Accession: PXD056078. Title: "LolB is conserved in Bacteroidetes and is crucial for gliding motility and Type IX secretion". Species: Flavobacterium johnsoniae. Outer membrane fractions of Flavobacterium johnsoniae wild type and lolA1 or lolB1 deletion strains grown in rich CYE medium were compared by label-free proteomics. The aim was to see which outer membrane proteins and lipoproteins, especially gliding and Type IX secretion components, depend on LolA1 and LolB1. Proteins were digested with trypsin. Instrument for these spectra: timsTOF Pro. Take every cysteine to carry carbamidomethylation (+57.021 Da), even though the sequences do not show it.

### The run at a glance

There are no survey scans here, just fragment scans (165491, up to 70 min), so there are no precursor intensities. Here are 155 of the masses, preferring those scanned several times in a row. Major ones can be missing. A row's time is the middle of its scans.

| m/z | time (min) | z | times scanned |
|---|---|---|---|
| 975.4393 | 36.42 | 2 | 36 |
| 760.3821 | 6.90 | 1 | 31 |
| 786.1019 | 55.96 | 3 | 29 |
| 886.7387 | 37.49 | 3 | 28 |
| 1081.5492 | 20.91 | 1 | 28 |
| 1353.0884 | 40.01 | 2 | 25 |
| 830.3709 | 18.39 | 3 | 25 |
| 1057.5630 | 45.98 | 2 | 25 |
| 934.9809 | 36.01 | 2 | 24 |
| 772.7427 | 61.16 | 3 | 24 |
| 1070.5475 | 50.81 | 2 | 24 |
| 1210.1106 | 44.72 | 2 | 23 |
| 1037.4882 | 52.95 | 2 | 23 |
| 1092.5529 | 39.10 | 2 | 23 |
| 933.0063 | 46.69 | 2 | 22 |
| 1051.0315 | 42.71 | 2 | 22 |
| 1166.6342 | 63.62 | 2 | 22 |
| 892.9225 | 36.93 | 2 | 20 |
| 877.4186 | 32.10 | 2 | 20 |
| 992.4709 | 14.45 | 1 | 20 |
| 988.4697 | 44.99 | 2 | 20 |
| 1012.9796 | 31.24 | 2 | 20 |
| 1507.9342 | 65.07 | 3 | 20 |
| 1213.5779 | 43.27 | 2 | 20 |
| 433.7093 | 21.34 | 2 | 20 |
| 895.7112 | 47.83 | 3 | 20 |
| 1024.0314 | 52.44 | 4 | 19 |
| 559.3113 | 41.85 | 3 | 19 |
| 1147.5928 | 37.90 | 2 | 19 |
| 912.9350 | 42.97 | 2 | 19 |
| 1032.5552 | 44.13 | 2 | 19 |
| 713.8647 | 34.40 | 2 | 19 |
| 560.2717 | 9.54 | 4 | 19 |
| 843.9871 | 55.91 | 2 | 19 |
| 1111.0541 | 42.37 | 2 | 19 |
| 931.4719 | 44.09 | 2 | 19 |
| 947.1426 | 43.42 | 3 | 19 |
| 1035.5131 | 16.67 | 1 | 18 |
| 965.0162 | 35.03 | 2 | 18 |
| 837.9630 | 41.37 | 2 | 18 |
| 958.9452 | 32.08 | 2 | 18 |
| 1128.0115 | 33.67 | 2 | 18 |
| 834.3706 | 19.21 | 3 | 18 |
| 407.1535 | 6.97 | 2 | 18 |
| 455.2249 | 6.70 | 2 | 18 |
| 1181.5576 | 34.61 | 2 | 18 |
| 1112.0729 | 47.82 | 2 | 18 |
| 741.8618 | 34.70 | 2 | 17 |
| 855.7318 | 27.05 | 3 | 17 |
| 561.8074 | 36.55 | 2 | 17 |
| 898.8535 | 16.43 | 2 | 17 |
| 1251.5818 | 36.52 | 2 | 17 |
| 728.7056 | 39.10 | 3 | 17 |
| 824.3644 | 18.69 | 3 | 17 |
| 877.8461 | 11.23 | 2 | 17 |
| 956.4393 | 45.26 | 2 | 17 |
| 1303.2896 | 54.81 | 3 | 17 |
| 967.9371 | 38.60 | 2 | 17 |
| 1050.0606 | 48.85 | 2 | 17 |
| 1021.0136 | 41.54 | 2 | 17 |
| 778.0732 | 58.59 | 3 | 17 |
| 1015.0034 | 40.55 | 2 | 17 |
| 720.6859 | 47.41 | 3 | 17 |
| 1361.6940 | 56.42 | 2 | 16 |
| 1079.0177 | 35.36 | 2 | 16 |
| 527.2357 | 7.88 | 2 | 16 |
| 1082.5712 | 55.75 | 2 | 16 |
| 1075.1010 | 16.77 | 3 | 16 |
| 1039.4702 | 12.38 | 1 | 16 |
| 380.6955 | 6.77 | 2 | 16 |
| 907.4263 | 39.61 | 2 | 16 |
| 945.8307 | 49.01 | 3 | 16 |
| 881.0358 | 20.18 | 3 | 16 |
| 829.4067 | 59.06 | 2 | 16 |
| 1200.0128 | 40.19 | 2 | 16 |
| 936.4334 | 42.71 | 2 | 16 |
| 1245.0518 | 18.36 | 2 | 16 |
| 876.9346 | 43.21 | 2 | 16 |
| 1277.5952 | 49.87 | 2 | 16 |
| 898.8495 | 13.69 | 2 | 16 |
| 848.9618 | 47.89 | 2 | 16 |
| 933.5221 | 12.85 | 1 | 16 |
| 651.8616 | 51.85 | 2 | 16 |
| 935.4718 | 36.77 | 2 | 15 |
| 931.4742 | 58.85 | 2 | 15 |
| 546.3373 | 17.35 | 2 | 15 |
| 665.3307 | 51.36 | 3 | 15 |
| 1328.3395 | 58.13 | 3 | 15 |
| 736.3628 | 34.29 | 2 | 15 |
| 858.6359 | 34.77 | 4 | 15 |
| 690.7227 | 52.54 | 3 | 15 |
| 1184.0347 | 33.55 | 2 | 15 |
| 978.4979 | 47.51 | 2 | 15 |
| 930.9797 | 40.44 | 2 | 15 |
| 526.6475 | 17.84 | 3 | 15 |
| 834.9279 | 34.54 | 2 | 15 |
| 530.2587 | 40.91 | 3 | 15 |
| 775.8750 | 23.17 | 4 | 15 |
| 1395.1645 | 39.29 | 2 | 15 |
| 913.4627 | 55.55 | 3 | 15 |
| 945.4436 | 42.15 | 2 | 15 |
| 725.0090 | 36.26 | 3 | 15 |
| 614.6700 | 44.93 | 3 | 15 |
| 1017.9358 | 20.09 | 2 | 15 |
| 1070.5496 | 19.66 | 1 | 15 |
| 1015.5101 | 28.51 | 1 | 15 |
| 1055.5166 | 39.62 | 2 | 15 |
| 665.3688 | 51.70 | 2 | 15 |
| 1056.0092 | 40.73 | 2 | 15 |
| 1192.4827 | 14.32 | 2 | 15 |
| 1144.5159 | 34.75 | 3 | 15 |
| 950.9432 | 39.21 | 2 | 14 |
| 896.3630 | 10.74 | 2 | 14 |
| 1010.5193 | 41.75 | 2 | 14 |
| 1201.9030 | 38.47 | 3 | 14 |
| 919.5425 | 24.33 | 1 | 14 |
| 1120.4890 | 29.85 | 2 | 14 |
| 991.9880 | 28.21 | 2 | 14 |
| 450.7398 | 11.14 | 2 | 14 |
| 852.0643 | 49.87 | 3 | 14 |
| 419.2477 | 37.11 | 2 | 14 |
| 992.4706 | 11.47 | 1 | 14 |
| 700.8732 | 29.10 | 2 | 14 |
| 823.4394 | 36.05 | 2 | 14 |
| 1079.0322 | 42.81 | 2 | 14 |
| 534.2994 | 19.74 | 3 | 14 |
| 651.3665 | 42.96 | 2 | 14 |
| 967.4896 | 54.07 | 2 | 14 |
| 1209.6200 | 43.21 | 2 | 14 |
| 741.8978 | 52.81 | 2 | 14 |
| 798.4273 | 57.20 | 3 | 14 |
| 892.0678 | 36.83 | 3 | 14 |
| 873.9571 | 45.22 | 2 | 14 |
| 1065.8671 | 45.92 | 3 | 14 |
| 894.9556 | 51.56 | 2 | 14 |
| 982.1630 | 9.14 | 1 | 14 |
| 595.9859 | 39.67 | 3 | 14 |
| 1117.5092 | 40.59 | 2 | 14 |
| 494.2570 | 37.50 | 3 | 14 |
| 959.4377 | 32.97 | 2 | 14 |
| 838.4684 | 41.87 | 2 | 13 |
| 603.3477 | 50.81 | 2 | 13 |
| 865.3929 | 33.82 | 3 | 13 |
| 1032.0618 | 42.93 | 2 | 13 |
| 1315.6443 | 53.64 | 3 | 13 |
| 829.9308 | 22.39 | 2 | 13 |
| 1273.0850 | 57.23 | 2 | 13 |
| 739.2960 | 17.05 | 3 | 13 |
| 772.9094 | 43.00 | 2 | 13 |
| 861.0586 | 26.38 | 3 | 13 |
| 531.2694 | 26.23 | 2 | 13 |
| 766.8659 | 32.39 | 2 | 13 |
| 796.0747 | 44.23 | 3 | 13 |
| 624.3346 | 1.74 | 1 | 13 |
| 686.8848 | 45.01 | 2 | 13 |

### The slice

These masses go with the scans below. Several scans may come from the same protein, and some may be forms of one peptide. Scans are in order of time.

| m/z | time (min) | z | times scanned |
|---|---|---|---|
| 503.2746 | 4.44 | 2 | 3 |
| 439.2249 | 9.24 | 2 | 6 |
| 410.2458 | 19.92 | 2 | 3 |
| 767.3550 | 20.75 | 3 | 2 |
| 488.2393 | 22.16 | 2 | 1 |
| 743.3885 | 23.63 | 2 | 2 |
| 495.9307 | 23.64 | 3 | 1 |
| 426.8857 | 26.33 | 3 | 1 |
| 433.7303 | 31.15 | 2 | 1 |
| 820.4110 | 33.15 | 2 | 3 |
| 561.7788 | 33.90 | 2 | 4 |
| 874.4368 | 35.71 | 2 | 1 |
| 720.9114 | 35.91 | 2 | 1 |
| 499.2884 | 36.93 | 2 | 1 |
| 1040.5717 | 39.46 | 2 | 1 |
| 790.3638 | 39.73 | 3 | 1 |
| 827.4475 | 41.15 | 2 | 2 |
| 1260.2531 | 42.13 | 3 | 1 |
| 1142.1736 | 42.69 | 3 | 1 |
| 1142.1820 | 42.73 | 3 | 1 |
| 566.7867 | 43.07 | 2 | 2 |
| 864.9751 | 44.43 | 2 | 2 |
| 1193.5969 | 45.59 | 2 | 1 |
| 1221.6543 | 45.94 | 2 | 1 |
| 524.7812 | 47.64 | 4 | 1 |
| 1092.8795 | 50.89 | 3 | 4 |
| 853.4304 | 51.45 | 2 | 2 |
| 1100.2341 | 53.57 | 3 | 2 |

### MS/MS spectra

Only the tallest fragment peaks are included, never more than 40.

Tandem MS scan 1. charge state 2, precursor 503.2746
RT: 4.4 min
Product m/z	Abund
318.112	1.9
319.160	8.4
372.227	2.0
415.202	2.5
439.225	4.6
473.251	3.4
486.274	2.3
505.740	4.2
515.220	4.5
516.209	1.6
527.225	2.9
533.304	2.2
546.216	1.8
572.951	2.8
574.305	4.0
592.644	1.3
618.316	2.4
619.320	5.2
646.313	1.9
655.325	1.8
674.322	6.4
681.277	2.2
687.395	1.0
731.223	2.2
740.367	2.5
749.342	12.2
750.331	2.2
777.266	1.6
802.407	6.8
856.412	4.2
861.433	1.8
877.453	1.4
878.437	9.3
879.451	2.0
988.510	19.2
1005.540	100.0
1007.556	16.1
Likeliest peptide: KKMDAIDGK (prob. 99%)
Source protein: Protein involved in gliding motility SprA (SAMN05444388_101261, A0A1M5G5I4)
Labelled peaks:
  319.160 y_3
  439.225 y_8^2
  574.305 b_5
  618.316 y_6
  687.395 b_6
  749.342 y_7
  802.407 b_7
  877.453 y_8
  1005.540 precursor

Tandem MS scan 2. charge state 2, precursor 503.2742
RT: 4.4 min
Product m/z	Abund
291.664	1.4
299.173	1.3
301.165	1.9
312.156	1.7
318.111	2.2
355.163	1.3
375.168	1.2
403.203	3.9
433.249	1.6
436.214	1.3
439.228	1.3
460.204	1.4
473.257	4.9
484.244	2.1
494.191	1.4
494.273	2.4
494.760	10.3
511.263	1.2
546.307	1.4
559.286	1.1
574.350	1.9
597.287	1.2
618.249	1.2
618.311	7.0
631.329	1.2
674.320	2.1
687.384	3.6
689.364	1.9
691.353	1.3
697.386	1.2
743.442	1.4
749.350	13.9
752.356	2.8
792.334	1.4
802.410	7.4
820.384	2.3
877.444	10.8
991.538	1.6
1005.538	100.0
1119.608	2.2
Same precursor as scan 1 and at about the same time. Shared peaks include scan 1's b_6, b_7, y_6, y_7, y_8 and y_8^2.
Likeliest peptide: KKMDAIDGK (prob. 98%)
Source protein: Protein involved in gliding motility SprA (SAMN05444388_101261, A0A1M5G5I4)
Labelled peaks:
  318.111 int MDA
  375.168 int KMD
  439.228 y_8^2
  494.273 precursor-18^2
  494.760 precursor-17^2
  618.311 y_6
  687.384 b_6
  749.350 y_7
  802.410 b_7
  877.444 y_8
  1005.538 precursor

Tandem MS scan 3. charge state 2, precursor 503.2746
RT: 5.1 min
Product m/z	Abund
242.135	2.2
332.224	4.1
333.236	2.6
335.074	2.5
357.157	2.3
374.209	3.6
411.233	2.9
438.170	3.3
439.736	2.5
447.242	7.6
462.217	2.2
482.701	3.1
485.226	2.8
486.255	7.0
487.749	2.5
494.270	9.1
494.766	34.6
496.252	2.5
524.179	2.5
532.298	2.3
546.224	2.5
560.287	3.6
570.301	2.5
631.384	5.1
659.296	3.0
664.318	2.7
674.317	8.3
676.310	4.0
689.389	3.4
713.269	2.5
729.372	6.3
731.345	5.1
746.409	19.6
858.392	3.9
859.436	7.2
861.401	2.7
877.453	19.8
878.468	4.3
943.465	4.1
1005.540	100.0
Likeliest peptide: KMDAIDGKK (prob. 99%)
Source protein: Protein involved in gliding motility SprA (SAMN05444388_101261, A0A1M5G5I4)
Labelled peaks:
  242.135 b_2-18
  332.224 y_3
  357.157 b_3-18
  494.270 precursor-18^2
  494.766 precursor-17^2
  631.384 y_6
  674.317 b_6
  729.372 y_7-17
  731.345 b_7
  746.409 y_7
  859.436 b_8
  877.453 y_8
  1005.540 precursor

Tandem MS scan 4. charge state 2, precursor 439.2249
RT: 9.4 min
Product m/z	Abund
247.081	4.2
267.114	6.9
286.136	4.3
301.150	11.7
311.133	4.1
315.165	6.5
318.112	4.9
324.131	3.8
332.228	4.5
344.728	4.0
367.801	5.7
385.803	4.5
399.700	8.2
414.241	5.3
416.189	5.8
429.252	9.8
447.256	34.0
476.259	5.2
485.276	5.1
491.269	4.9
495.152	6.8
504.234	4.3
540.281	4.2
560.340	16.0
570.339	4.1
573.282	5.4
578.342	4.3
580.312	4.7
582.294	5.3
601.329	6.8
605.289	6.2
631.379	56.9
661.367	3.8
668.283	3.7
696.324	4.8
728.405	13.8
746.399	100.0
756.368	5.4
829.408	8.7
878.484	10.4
Relative to scan 3, this peptide measures about 128.10 Da lighter. The peaks in common include scan 3's y_3, y_6 and y_7.
Likeliest peptide: MDAIDGKK (prob. 99%)
Source protein: Protein involved in gliding motility SprA (SAMN05444388_101261, A0A1M5G5I4)
Labelled peaks:
  301.150 int DGK
  318.112 b_3
  332.228 y_3
  429.252 y_4-18
  447.256 y_4
  560.340 y_5
  631.379 y_6
  746.399 y_7

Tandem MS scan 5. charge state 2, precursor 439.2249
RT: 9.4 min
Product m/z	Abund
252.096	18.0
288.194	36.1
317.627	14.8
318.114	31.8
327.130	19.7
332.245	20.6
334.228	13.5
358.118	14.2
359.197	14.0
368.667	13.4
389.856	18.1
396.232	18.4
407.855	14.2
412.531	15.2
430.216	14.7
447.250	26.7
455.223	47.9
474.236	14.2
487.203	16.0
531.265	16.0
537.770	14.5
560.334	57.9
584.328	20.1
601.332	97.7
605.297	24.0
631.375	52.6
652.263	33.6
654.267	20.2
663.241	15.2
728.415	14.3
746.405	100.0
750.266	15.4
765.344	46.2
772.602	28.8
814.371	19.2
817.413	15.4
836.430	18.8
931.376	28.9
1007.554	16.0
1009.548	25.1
Same precursor as scan 4 and at about the same time. Recurring here: scan 4's b_3, y_4, y_5, y_6 and y_7.
Likeliest peptide: MDAIDGKK (prob. 98%)
Source protein: Protein involved in gliding motility SprA (SAMN05444388_101261, A0A1M5G5I4)
Labelled peaks:
  318.114 b_3
  430.216 precursor-18^2
  447.250 y_4
  560.334 y_5
  631.375 y_6
  746.405 y_7

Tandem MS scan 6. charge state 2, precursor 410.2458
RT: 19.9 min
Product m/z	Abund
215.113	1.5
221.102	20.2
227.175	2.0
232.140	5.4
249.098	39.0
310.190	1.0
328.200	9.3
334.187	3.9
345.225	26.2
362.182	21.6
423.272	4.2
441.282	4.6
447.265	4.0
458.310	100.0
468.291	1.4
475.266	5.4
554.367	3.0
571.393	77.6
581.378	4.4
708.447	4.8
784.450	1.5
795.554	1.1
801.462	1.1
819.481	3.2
Likeliest peptide: AKLQFGR (prob. 40%)
Source protein: a variant or close relative of Protein involved in gliding motility SprA (SAMN05444388_101261, A0A1M5G5I4), if the peptide is right
Labelled peaks:
  215.113 y_2-17
  232.140 y_2
  362.182 y_3-17
  423.272 b_4-18
  441.282 b_4
  819.481 precursor

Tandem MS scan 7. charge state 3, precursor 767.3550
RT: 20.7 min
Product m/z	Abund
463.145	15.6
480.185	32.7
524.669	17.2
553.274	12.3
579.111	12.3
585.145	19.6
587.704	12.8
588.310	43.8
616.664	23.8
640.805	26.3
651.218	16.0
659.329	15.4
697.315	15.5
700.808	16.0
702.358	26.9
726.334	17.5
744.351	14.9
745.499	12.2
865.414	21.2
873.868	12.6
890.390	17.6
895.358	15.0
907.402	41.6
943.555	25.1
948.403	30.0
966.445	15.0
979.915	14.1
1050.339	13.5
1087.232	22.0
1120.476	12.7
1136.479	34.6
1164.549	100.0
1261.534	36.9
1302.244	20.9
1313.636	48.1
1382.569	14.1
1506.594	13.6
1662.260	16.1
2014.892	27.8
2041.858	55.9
Likeliest peptide: LQTGAGESYNDPTTYNANQQK (prob. 90%)
Source protein: Protein involved in gliding motility SprA (SAMN05444388_101261, A0A1M5G5I4)
Labelled peaks:
  588.310 y_5
  697.315 y_12^2
  702.358 y_6
  726.334 b_8-18
  744.351 b_8
  865.414 y_7
  890.390 b_9-17
  907.402 b_9
  966.445 y_8
  1136.479 b_11
  1164.549 y_10
  2041.858 y_19-17

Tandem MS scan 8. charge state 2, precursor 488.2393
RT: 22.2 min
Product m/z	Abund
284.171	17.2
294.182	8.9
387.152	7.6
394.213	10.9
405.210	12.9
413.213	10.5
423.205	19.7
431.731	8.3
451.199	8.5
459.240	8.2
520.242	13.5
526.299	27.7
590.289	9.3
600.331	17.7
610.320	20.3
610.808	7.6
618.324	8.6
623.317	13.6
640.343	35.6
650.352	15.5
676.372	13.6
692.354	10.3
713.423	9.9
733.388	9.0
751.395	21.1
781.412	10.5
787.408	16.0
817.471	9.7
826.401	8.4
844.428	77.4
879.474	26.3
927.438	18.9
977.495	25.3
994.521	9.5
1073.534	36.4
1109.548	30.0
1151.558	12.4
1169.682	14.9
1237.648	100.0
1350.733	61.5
Likeliest peptide: MGFNIEHK (prob. 99%)
Source protein: Protein involved in gliding motility SprA (SAMN05444388_101261, A0A1M5G5I4)
Labelled peaks:
  284.171 y_2
  394.213 y_6^2
  413.213 y_3
  526.299 y_4
  623.317 y_5-17
  640.343 y_5
  787.408 y_6
  844.428 y_7

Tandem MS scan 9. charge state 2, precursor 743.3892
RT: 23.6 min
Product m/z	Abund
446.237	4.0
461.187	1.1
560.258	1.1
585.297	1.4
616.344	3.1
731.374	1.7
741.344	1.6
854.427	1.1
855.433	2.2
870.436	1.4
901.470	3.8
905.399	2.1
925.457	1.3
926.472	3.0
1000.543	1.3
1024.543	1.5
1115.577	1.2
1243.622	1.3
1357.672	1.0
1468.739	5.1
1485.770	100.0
Likeliest peptide: KNQDVGLDGLPSSR (prob. 90%)
Source protein: Protein involved in gliding motility SprA (SAMN05444388_101261, A0A1M5G5I4)
Labelled peaks:
  446.237 y_4
  585.297 b_5
  616.344 y_6
  731.374 y_7
  870.436 b_8
  901.470 y_9
  1000.543 y_10
  1115.577 y_11
  1243.622 y_12
  1357.672 y_13
  1485.770 precursor
Likely also present: ETTEVALSESQYK [z=2] - b_4 461.187, b_5 560.258, y_6 741.344, y_7 854.427

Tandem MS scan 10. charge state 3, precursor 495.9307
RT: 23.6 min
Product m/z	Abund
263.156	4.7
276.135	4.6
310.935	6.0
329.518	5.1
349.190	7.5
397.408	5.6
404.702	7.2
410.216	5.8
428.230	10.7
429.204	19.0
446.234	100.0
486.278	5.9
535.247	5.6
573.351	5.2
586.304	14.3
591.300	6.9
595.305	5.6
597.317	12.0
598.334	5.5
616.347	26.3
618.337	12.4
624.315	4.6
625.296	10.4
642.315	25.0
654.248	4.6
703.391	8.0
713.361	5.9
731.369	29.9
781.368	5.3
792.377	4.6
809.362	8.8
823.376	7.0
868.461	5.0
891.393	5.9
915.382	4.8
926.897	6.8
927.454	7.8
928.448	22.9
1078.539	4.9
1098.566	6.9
The same neutral mass as scan 9, in a different charge state and at about the same time. Recurring here: that scan's y_4, y_6 and y_7.
Likeliest peptide: KNQDVGLDGLPSSR (prob. 90%)
Source protein: Protein involved in gliding motility SprA (SAMN05444388_101261, A0A1M5G5I4)
Labelled peaks:
  428.230 y_4-18
  429.204 y_4-17
  446.234 y_4
  598.334 y_6-18
  616.347 y_6
  624.315 b_6-18
  625.296 b_6-17
  642.315 b_6
  713.361 y_7-18
  731.369 y_7
  927.454 b_9

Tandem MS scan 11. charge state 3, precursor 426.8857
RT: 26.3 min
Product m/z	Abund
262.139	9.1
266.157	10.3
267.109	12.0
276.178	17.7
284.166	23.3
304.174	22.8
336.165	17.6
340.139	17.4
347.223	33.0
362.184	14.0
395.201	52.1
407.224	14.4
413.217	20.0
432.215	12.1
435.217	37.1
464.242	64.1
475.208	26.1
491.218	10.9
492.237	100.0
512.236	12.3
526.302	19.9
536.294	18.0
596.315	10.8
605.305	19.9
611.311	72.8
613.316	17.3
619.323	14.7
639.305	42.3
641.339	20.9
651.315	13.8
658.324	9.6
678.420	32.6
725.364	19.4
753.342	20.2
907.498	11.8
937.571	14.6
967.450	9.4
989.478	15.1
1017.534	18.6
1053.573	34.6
Likeliest peptide: RFMGFNIEHK (prob. 99%)
Source protein: Protein involved in gliding motility SprA (SAMN05444388_101261, A0A1M5G5I4)
Labelled peaks:
  276.178 a_2
  304.174 b_2
  395.201 y_3-18
  407.224 a_3
  413.217 y_3
  435.217 b_3
  464.242 a_4
  475.208 b_4-17
  492.237 b_4
  526.302 y_4
  611.311 a_5
  639.305 b_5
  753.342 b_6

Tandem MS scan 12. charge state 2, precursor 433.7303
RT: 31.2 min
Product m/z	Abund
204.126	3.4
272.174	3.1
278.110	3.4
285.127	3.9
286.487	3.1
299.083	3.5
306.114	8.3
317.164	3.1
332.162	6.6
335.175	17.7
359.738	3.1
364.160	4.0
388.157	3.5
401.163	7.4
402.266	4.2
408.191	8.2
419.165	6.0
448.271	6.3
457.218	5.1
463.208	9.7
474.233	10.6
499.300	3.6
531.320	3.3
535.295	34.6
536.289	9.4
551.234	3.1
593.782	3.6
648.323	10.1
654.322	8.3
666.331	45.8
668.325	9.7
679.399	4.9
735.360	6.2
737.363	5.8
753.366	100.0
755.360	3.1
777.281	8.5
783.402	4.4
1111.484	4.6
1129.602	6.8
Likeliest peptide: ISMSLMGK (prob. 99%)
Source protein: Protein involved in gliding motility SprA (SAMN05444388_101261, A0A1M5G5I4)
Labelled peaks:
  306.114 int SMS
  317.164 y_3-18
  332.162 b_3
  335.175 y_3
  463.208 int MSLM
  535.295 y_5
  648.323 y_6-18
  666.331 y_6
  735.360 y_7-18
  753.366 y_7

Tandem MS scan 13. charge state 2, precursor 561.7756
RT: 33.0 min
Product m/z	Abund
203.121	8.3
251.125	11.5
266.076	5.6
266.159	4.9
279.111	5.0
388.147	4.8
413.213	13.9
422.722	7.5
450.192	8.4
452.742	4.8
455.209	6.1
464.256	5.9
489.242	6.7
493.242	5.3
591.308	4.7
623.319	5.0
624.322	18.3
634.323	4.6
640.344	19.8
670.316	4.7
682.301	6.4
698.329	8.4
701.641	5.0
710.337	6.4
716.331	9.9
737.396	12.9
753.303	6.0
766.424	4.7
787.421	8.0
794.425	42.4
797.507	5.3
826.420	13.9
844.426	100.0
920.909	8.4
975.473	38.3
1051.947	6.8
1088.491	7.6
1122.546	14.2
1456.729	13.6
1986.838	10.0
Relative to scan 8, this peptide measures about 147.07 Da heavier. The peaks in common include that scan's y_3, y_5, y_6 and y_7.
Likeliest peptide: FMGFNIEHK (prob. 99%)
Source protein: Protein involved in gliding motility SprA (SAMN05444388_101261, A0A1M5G5I4)
Labelled peaks:
  251.125 a_2
  279.111 b_2
  413.213 y_3
  422.722 y_7^2
  623.319 y_5-17
  640.344 y_5
  710.337 b_6
  787.421 y_6
  826.420 y_7-18
  844.426 y_7
  975.473 y_8
  1122.546 precursor

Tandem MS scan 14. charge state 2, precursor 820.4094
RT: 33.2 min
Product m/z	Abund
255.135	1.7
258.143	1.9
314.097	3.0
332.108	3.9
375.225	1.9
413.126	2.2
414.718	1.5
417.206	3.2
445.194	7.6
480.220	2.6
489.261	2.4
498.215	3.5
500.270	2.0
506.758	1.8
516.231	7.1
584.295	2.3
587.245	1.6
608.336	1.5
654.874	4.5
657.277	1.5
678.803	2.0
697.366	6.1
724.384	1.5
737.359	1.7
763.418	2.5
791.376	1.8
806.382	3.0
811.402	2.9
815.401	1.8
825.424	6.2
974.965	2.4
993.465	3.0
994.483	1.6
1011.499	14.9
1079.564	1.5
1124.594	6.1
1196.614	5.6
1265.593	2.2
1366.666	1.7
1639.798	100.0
Likeliest peptide: DSELALWQAHNVEK (prob. 99%)
Source protein: Hydroxymethylbilane synthase (Fjoh_0944, A5FLE5)
Labelled peaks:
  258.143 y_2-18
  314.097 b_3-18
  332.108 b_3
  375.225 y_3
  445.194 b_4
  480.220 int HNVE
  489.261 y_4
  498.215 b_5-18
  516.231 b_5
  697.366 y_6
  811.402 precursor-18^2
  815.401 b_7
  825.424 y_7
  994.483 y_8-17
  1011.499 y_8
  1124.594 y_9
  1265.593 b_11

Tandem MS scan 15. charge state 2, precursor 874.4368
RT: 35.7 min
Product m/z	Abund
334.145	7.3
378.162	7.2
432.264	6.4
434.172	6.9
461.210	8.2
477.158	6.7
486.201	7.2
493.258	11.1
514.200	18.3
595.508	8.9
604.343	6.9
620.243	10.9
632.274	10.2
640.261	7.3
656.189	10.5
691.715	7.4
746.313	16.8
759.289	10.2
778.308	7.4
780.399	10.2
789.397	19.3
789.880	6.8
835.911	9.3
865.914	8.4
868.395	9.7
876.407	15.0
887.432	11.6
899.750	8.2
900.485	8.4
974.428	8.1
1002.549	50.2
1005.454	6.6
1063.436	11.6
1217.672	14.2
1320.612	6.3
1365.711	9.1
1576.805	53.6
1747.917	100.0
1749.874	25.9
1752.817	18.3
Likeliest peptide: GNPDFTNPSTIATGSLR (prob. 90%)
Source protein: Hydroxymethylbilane synthase (Fjoh_0944, A5FLE5)
Labelled peaks:
  432.264 y_4
  514.200 b_5-17
  604.343 y_6
  632.274 b_6
  746.313 b_7
  780.399 y_15-17^2
  865.914 precursor-17^2
  1002.549 y_10
  1217.672 y_12
  1576.805 y_15

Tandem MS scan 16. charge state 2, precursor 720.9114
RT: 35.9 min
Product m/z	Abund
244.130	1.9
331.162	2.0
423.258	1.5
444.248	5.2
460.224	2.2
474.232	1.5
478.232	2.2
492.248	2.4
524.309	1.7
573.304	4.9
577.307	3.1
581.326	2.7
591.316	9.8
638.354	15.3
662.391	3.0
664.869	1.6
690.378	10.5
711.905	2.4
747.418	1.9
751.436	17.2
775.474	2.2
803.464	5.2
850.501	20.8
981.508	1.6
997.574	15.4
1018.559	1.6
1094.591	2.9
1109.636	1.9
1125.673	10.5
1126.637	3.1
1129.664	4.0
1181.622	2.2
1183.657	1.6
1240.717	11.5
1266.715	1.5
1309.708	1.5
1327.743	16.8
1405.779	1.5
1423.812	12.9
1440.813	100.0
Likeliest peptide: ISDKFVIGGTYLK (prob. 99%)
Source protein: Protein involved in gliding motility SprA (SAMN05444388_101261, A0A1M5G5I4)
Labelled peaks:
  244.130 int DK
  331.162 int SDK
  423.258 y_3
  444.248 b_4
  478.232 int SDKF
  524.309 y_4
  573.304 b_5-18
  581.326 y_5
  591.316 b_5
  638.354 y_6
  662.391 a_6
  690.378 b_6
  711.905 precursor-18^2
  751.436 y_7
  775.474 a_7
  803.464 b_7
  850.501 y_8
  997.574 y_9
  1018.559 b_10
  1125.673 y_10
  1181.622 b_11
  1240.717 y_11
  1309.708 y_12-18
  1327.743 y_12
  1440.813 precursor

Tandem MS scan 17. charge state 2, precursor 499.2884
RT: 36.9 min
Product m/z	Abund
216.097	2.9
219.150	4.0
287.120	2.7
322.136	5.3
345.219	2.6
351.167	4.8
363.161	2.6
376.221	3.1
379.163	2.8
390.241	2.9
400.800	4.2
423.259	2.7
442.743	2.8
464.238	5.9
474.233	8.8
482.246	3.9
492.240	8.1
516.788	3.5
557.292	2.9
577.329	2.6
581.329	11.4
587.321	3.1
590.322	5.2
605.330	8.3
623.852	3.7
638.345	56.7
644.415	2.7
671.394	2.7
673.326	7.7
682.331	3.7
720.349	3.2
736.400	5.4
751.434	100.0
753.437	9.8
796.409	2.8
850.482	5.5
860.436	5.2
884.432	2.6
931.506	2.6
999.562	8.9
Compared with scan 16, this peptide measures about 443.25 Da lighter. The peaks in common include that scan's y_3, y_5, y_6 and y_7.
Likeliest peptide: FVIGGTYLK (prob. 95%)
Source protein: Protein involved in gliding motility SprA (SAMN05444388_101261, A0A1M5G5I4)
Labelled peaks:
  216.097 int GGT
  219.150 a_2
  376.221 y_7^2
  379.163 int GGTY
  423.259 y_3
  581.329 y_5
  638.345 y_6
  751.434 y_7

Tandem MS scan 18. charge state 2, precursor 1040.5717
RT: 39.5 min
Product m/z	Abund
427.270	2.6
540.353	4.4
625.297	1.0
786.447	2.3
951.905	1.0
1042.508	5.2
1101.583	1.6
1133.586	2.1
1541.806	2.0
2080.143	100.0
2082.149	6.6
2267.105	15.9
Likeliest peptide: LANKLPNIDTDVPSNLSIR (prob. 60%)
Source protein: Protein involved in gliding motility SprA (SAMN05444388_101261, A0A1M5G5I4), if the peptide is right
Labelled peaks:
  427.270 b_4
  540.353 b_5
  786.447 y_7
  1101.583 y_10
  2080.143 precursor

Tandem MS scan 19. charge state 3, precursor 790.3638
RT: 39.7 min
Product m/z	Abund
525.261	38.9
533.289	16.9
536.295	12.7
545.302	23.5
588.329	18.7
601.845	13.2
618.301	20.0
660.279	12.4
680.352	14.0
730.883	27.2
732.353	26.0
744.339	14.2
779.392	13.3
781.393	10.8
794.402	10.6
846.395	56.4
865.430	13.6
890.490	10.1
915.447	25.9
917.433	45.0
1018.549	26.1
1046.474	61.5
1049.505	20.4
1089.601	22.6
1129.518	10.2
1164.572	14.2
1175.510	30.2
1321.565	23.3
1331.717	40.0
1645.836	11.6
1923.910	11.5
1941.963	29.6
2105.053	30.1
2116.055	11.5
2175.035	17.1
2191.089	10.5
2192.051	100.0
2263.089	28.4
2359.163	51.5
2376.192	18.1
Likeliest peptide: GPYNNNPSFGASNPSANFGGIMR (prob. 90%)
Source protein: Protein involved in gliding motility SprA (SAMN05444388_101261, A0A1M5G5I4)
Labelled peaks:
  525.261 y_10^2
  533.289 y_5
  660.279 b_6
  680.352 y_6
  794.402 y_7
  846.395 y_17-18^2
  865.430 y_8
  1049.505 y_10

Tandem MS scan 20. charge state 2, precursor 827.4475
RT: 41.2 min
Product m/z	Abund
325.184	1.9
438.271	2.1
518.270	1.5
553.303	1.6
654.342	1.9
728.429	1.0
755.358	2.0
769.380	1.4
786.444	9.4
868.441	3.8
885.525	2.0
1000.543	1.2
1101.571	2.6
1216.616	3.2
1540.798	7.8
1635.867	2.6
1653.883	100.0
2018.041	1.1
Likeliest peptide: LPNIDTDVPSNLSIR (prob. 99%)
Source protein: Protein involved in gliding motility SprA (SAMN05444388_101261, A0A1M5G5I4)
Labelled peaks:
  325.184 b_3
  438.271 b_4
  553.303 b_5
  654.342 b_6
  769.380 b_7
  786.444 y_7
  868.441 b_8
  885.525 y_8
  1000.543 y_9
  1101.571 y_10
  1216.616 y_11
  1540.798 y_14
  1653.883 precursor

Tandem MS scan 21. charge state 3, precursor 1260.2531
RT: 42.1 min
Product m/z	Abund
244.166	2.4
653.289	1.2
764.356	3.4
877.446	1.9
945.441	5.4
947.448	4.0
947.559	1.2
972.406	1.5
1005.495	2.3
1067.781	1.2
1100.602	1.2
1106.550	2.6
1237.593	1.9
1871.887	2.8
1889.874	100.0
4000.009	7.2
Likeliest peptide: ELSITFSASTPSM(ox)GTYSLDLFNMNGTYAFTPAATR (prob. 45%) / ELSITFSASTPSMGTYSLDLFNM(ox)NGTYAFTPAATR (prob. 15%)
Source protein: Conserved repeat domain-containing protein (SAMN05444388_1271, A0A1M5W9S5), if the peptide is right
Labelled peaks under the best match:
  945.441 y_17^2
  1871.887 b_18-18
  1889.874 b_18

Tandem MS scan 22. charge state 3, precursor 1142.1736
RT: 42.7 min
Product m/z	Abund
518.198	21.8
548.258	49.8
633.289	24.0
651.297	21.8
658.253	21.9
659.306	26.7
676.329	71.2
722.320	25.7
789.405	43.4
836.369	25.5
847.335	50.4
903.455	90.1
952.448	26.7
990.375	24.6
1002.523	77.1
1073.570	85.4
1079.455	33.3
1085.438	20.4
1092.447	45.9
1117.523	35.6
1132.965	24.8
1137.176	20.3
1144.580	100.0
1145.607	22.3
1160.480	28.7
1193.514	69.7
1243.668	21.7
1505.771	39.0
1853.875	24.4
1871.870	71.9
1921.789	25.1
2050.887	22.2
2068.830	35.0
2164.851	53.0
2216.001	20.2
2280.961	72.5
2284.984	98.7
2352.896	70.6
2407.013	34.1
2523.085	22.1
Likeliest peptide: YTGTLDANDQNPNDDGVEFDVAAVNIQENGTK (prob. 90%)
Source protein: a variant or close relative of Protein involved in gliding motility SprA (SAMN05444388_101261, A0A1M5G5I4)
Labelled peaks:
  548.258 y_5
  633.289 b_6-18
  651.297 b_6
  659.306 y_6-17
  676.329 y_6
  789.405 y_7
  836.369 b_8
  903.455 y_8
  1002.523 y_9
  1073.570 y_10
  1079.455 b_10
  1144.580 y_11
  1193.514 b_11
  1243.668 y_12
  1505.771 y_14
  2164.851 b_20-17
  2280.961 b_21

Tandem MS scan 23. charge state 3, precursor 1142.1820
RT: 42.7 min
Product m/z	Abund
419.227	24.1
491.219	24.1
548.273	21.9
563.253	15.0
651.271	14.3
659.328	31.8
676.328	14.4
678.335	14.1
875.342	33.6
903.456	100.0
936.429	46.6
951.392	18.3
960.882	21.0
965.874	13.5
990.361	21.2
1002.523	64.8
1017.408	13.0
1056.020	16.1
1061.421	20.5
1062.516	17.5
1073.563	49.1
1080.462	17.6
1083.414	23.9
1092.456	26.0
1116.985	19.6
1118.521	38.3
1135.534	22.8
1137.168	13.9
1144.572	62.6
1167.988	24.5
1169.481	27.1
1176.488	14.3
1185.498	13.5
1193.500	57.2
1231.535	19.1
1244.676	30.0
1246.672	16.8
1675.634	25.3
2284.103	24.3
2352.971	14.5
The same precursor as scan 22 and at about the same time. Recurring here: that scan's b_11, y_6, y_8, y_9 and y_10.
Likeliest peptide: YTGTLDANDQNPNDDGVEFDVAAVNIQENGTK (prob. 90%)
Source protein: a variant or close relative of Protein involved in gliding motility SprA (SAMN05444388_101261, A0A1M5G5I4)
Labelled peaks:
  419.227 y_4
  491.219 int VEFD
  548.273 y_5
  676.328 y_6
  903.456 y_8
  1002.523 y_9
  1073.563 y_10
  1176.488 b_11-17
  1193.500 b_11

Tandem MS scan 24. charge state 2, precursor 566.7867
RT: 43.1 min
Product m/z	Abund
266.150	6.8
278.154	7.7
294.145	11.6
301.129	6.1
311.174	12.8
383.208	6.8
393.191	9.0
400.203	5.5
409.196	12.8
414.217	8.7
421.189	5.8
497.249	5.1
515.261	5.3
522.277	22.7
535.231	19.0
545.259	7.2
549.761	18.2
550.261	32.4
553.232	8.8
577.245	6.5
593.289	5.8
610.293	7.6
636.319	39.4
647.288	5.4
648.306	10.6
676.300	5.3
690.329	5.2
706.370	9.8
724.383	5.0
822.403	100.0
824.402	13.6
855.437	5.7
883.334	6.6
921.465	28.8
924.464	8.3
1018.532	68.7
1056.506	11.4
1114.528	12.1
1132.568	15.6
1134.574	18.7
Likeliest peptide: NPVWNLMMK (prob. 99%)
Source protein: Protein involved in gliding motility SprA (SAMN05444388_101261, A0A1M5G5I4)
Labelled peaks:
  278.154 y_2
  294.145 b_3-17
  301.129 int WN
  311.174 b_3
  383.208 int PVW
  409.196 y_3
  414.217 int WNL
  497.249 b_4
  522.277 y_4
  545.259 int WNLM
  593.289 b_5-18
  636.319 y_5
  706.370 b_6-18
  724.383 b_6
  822.403 y_6
  921.465 y_7
  1018.532 y_8
  1132.568 precursor

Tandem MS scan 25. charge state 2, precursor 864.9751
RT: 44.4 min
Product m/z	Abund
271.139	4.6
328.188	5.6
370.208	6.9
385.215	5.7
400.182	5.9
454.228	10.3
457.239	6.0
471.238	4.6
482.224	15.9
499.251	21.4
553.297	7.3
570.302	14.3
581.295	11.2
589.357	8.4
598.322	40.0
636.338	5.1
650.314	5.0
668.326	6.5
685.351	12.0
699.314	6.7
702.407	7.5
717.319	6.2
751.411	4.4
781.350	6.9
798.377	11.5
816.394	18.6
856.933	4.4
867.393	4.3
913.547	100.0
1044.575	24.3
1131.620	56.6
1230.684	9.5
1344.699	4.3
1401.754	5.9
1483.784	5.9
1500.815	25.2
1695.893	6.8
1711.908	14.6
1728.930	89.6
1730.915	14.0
Likeliest peptide: VEVGNVSMPLNSTLIR (prob. 99%)
Source protein: Protein involved in gliding motility SprA (SAMN05444388_101261, A0A1M5G5I4)
Labelled peaks:
  271.139 int VGN
  328.188 b_3
  370.208 int VGNV
  385.215 b_4
  400.182 int EVGN
  482.224 b_5-17
  499.251 b_5
  581.295 b_6-17
  589.357 y_5
  598.322 b_6
  668.326 b_7-17
  685.351 b_7
  798.377 b_8-18
  816.394 b_8
  913.547 y_8
  1044.575 y_9
  1131.620 y_10
  1230.684 y_11
  1401.754 y_13
  1483.784 y_14-17
  1500.815 y_14
  1728.930 precursor

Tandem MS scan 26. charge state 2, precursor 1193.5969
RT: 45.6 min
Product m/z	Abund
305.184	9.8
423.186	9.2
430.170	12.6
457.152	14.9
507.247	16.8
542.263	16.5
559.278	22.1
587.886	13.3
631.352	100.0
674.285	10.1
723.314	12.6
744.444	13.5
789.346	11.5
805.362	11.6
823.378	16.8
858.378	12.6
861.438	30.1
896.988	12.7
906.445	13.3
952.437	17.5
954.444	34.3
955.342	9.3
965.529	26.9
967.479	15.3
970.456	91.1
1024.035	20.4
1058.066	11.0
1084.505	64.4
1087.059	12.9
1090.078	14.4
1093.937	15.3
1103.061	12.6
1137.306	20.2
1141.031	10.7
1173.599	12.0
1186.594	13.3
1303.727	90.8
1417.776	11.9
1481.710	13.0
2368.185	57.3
Likeliest peptide: LTTNEYTFNPQLGYISLQQR (prob. 90%)
Source protein: Protein involved in gliding motility SprA (SAMN05444388_101261, A0A1M5G5I4)
Labelled peaks:
  559.278 b_5
  631.352 y_5
  744.444 y_6
  805.362 b_7-18
  823.378 b_7
  952.437 b_8-18
  970.456 b_8
  1084.505 b_9

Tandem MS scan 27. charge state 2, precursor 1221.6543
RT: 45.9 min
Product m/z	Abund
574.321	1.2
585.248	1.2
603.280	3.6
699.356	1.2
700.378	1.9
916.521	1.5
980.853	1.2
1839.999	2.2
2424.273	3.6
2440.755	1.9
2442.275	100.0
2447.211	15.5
Likeliest peptide: SSGSNGIPIGAFNVPQGSVVVTAAGR (prob. 60%)
Source protein: Protein involved in gliding motility SprA (SAMN05444388_101261, A0A1M5G5I4), if the peptide is right
Labelled peaks:
  574.321 y_6
  603.280 b_7
  916.521 y_10
  1839.999 y_19
  2442.275 precursor

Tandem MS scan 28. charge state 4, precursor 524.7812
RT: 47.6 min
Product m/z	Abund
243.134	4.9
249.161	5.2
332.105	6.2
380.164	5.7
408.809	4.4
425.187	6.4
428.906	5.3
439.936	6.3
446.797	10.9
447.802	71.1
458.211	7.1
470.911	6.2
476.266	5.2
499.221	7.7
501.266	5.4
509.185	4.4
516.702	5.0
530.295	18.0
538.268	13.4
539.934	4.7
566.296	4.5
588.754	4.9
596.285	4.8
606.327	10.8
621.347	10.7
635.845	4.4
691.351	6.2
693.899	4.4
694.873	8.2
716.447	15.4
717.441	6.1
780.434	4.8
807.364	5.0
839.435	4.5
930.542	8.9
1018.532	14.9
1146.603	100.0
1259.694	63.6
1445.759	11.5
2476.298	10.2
Likeliest peptide: IYFNLGEISEDVLKDGRK (prob. 90%)
Source protein: Protein involved in gliding motility SprA (SAMN05444388_101261, A0A1M5G5I4)
Labelled peaks:
  243.134 int EI
  249.161 a_2
  530.295 y_9^2
  538.268 b_4
  621.347 y_11-18^2
  691.351 b_6-17
  694.873 y_12^2
  716.447 y_6
  930.542 y_8
  1146.603 y_10
  1259.694 y_11
  1445.759 y_13

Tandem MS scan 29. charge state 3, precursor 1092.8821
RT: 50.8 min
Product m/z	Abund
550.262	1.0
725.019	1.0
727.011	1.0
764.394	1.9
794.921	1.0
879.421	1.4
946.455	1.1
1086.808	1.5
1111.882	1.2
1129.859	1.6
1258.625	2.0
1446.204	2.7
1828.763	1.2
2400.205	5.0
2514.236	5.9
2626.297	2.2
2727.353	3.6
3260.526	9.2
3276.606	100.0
Likeliest peptide: LSWYTIDPVFYSSKPSGISNDDLSLNTTR (prob. 60%)
Source protein: Protein involved in gliding motility SprA (SAMN05444388_101261, A0A1M5G5I4), if the peptide is right
Labelled peaks:
  550.262 b_4
  764.394 b_6
  879.421 b_7
  946.455 y_18^2
  2626.297 y_24
  2727.353 y_25
  3276.606 precursor

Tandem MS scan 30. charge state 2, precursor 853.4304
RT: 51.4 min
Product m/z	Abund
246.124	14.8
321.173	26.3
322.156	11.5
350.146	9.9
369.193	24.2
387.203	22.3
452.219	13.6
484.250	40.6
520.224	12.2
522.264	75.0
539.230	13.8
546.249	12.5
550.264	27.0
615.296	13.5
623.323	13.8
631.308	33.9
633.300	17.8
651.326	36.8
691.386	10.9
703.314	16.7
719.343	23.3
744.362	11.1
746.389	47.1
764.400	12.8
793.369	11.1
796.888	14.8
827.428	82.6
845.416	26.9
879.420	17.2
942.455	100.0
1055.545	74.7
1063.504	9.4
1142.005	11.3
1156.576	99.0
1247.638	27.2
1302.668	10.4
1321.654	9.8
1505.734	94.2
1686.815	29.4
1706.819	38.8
Likeliest peptide: LSWYTIDPVFYSSK (prob. 99%)
Source protein: Protein involved in gliding motility SprA (SAMN05444388_101261, A0A1M5G5I4)
Labelled peaks:
  321.173 y_3
  369.193 b_3-18
  387.203 b_3
  550.264 b_4
  631.308 y_5
  633.300 b_5-18
  651.326 b_5
  744.362 y_12-18^2
  746.389 b_6-18
  764.400 b_6
  796.888 y_13^2
  827.428 y_7
  879.420 b_7
  942.455 y_8
  1055.545 y_9
  1156.576 y_10
  1505.734 y_12

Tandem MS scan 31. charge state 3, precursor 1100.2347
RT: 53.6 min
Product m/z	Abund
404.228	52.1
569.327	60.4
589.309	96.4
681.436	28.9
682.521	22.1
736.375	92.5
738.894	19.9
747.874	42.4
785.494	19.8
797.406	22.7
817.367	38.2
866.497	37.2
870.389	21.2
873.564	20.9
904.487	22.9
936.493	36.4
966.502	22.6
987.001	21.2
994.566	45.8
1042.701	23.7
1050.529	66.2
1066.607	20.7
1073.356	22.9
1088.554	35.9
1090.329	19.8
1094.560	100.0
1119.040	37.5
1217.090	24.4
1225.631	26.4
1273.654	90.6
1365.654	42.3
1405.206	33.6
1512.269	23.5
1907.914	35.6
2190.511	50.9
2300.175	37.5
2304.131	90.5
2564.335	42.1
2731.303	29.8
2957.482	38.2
Likeliest peptide: VQILDPSLQASNTPIEVSLENNSIFGQQTR (prob. 90%)
Source protein: Protein involved in gliding motility SprA (SAMN05444388_101261, A0A1M5G5I4)
Labelled peaks:
  404.228 y_3
  569.327 b_5
  589.309 y_5
  736.375 y_6
  866.497 b_8
  936.493 y_8
  966.502 y_17^2
  994.566 b_9
  1050.529 y_9
  1094.560 precursor-17^3
  1217.090 y_22^2
  1273.654 y_23^2

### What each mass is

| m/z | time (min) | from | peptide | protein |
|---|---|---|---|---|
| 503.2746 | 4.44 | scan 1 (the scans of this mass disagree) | KKMDAIDGK | Protein involved in gliding motility SprA (A0A1M5G5I4) |
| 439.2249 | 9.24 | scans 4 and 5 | MDAIDGKK | Protein involved in gliding motility SprA (A0A1M5G5I4) |
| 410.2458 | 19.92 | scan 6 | AKLQFGR (only a guess) | a variant or close relative of Protein involved in gliding motility SprA (A0A1M5G5I4), if the peptide is right |
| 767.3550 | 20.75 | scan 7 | LQTGAGESYNDPTTYNANQQK | Protein involved in gliding motility SprA (A0A1M5G5I4) |
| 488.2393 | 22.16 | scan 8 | MGFNIEHK | Protein involved in gliding motility SprA (A0A1M5G5I4) |
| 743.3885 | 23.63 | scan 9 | KNQDVGLDGLPSSR | Protein involved in gliding motility SprA (A0A1M5G5I4) |
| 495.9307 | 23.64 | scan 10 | KNQDVGLDGLPSSR | Protein involved in gliding motility SprA (A0A1M5G5I4) |
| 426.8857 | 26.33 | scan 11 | RFMGFNIEHK | Protein involved in gliding motility SprA (A0A1M5G5I4) |
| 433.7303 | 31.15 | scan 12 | ISMSLMGK | Protein involved in gliding motility SprA (A0A1M5G5I4) |
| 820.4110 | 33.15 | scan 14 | DSELALWQAHNVEK | Hydroxymethylbilane synthase (A5FLE5) |
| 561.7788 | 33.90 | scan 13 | FMGFNIEHK | Protein involved in gliding motility SprA (A0A1M5G5I4) |
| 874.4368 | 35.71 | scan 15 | GNPDFTNPSTIATGSLR | Hydroxymethylbilane synthase (A5FLE5) |
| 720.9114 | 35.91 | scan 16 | ISDKFVIGGTYLK | Protein involved in gliding motility SprA (A0A1M5G5I4) |
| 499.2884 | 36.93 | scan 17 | FVIGGTYLK | Protein involved in gliding motility SprA (A0A1M5G5I4) |
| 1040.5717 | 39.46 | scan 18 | LANKLPNIDTDVPSNLSIR (uncertain) | Protein involved in gliding motility SprA (A0A1M5G5I4), if the peptide is right |
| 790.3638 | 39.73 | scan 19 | GPYNNNPSFGASNPSANFGGIMR | Protein involved in gliding motility SprA (A0A1M5G5I4) |
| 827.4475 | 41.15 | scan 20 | LPNIDTDVPSNLSIR | Protein involved in gliding motility SprA (A0A1M5G5I4) |
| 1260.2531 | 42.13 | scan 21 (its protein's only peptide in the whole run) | ELSITFSASTPSM(ox)GTYSLDLFNMNGTYAFTPAATR (only a guess) | Conserved repeat domain-containing protein (A0A1M5W9S5), if the peptide is right (rests on one peptide) |
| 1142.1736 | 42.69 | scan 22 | YTGTLDANDQNPNDDGVEFDVAAVNIQENGTK | a variant or close relative of Protein involved in gliding motility SprA (A0A1M5G5I4) |
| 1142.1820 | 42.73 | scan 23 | YTGTLDANDQNPNDDGVEFDVAAVNIQENGTK | a variant or close relative of Protein involved in gliding motility SprA (A0A1M5G5I4) |
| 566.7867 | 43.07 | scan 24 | NPVWNLMMK | Protein involved in gliding motility SprA (A0A1M5G5I4) |
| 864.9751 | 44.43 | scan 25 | VEVGNVSMPLNSTLIR | Protein involved in gliding motility SprA (A0A1M5G5I4) |
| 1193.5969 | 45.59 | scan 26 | LTTNEYTFNPQLGYISLQQR | Protein involved in gliding motility SprA (A0A1M5G5I4) |
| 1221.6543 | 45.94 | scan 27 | SSGSNGIPIGAFNVPQGSVVVTAAGR (uncertain) | Protein involved in gliding motility SprA (A0A1M5G5I4), if the peptide is right |
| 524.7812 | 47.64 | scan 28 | IYFNLGEISEDVLKDGRK | Protein involved in gliding motility SprA (A0A1M5G5I4) |
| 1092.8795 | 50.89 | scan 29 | LSWYTIDPVFYSSKPSGISNDDLSLNTTR (uncertain) | Protein involved in gliding motility SprA (A0A1M5G5I4), if the peptide is right |
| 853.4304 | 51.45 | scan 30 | LSWYTIDPVFYSSK | Protein involved in gliding motility SprA (A0A1M5G5I4) |
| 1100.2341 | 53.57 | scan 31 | VQILDPSLQASNTPIEVSLENNSIFGQQTR | Protein involved in gliding motility SprA (A0A1M5G5I4) |

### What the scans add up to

- Scans 1, 2, 3, 4, 5, 7, 8, 9, 10, 11, 12, 13, 16, 17, 19, 20, 22, 23, 24, 25, 26, 28, 30 and 31: 20 peptides of Protein involved in gliding motility SprA (SAMN05444388_101261, A0A1M5G5I4) or of its close relatives. Scans 6, 18, 27 and 29 may belong here too.
- Scans 14 and 15: 2 peptides of Hydroxymethylbilane synthase (Fjoh_0944, A5FLE5). These scans cover residues 12-25 and 110-126 of its 307 residues.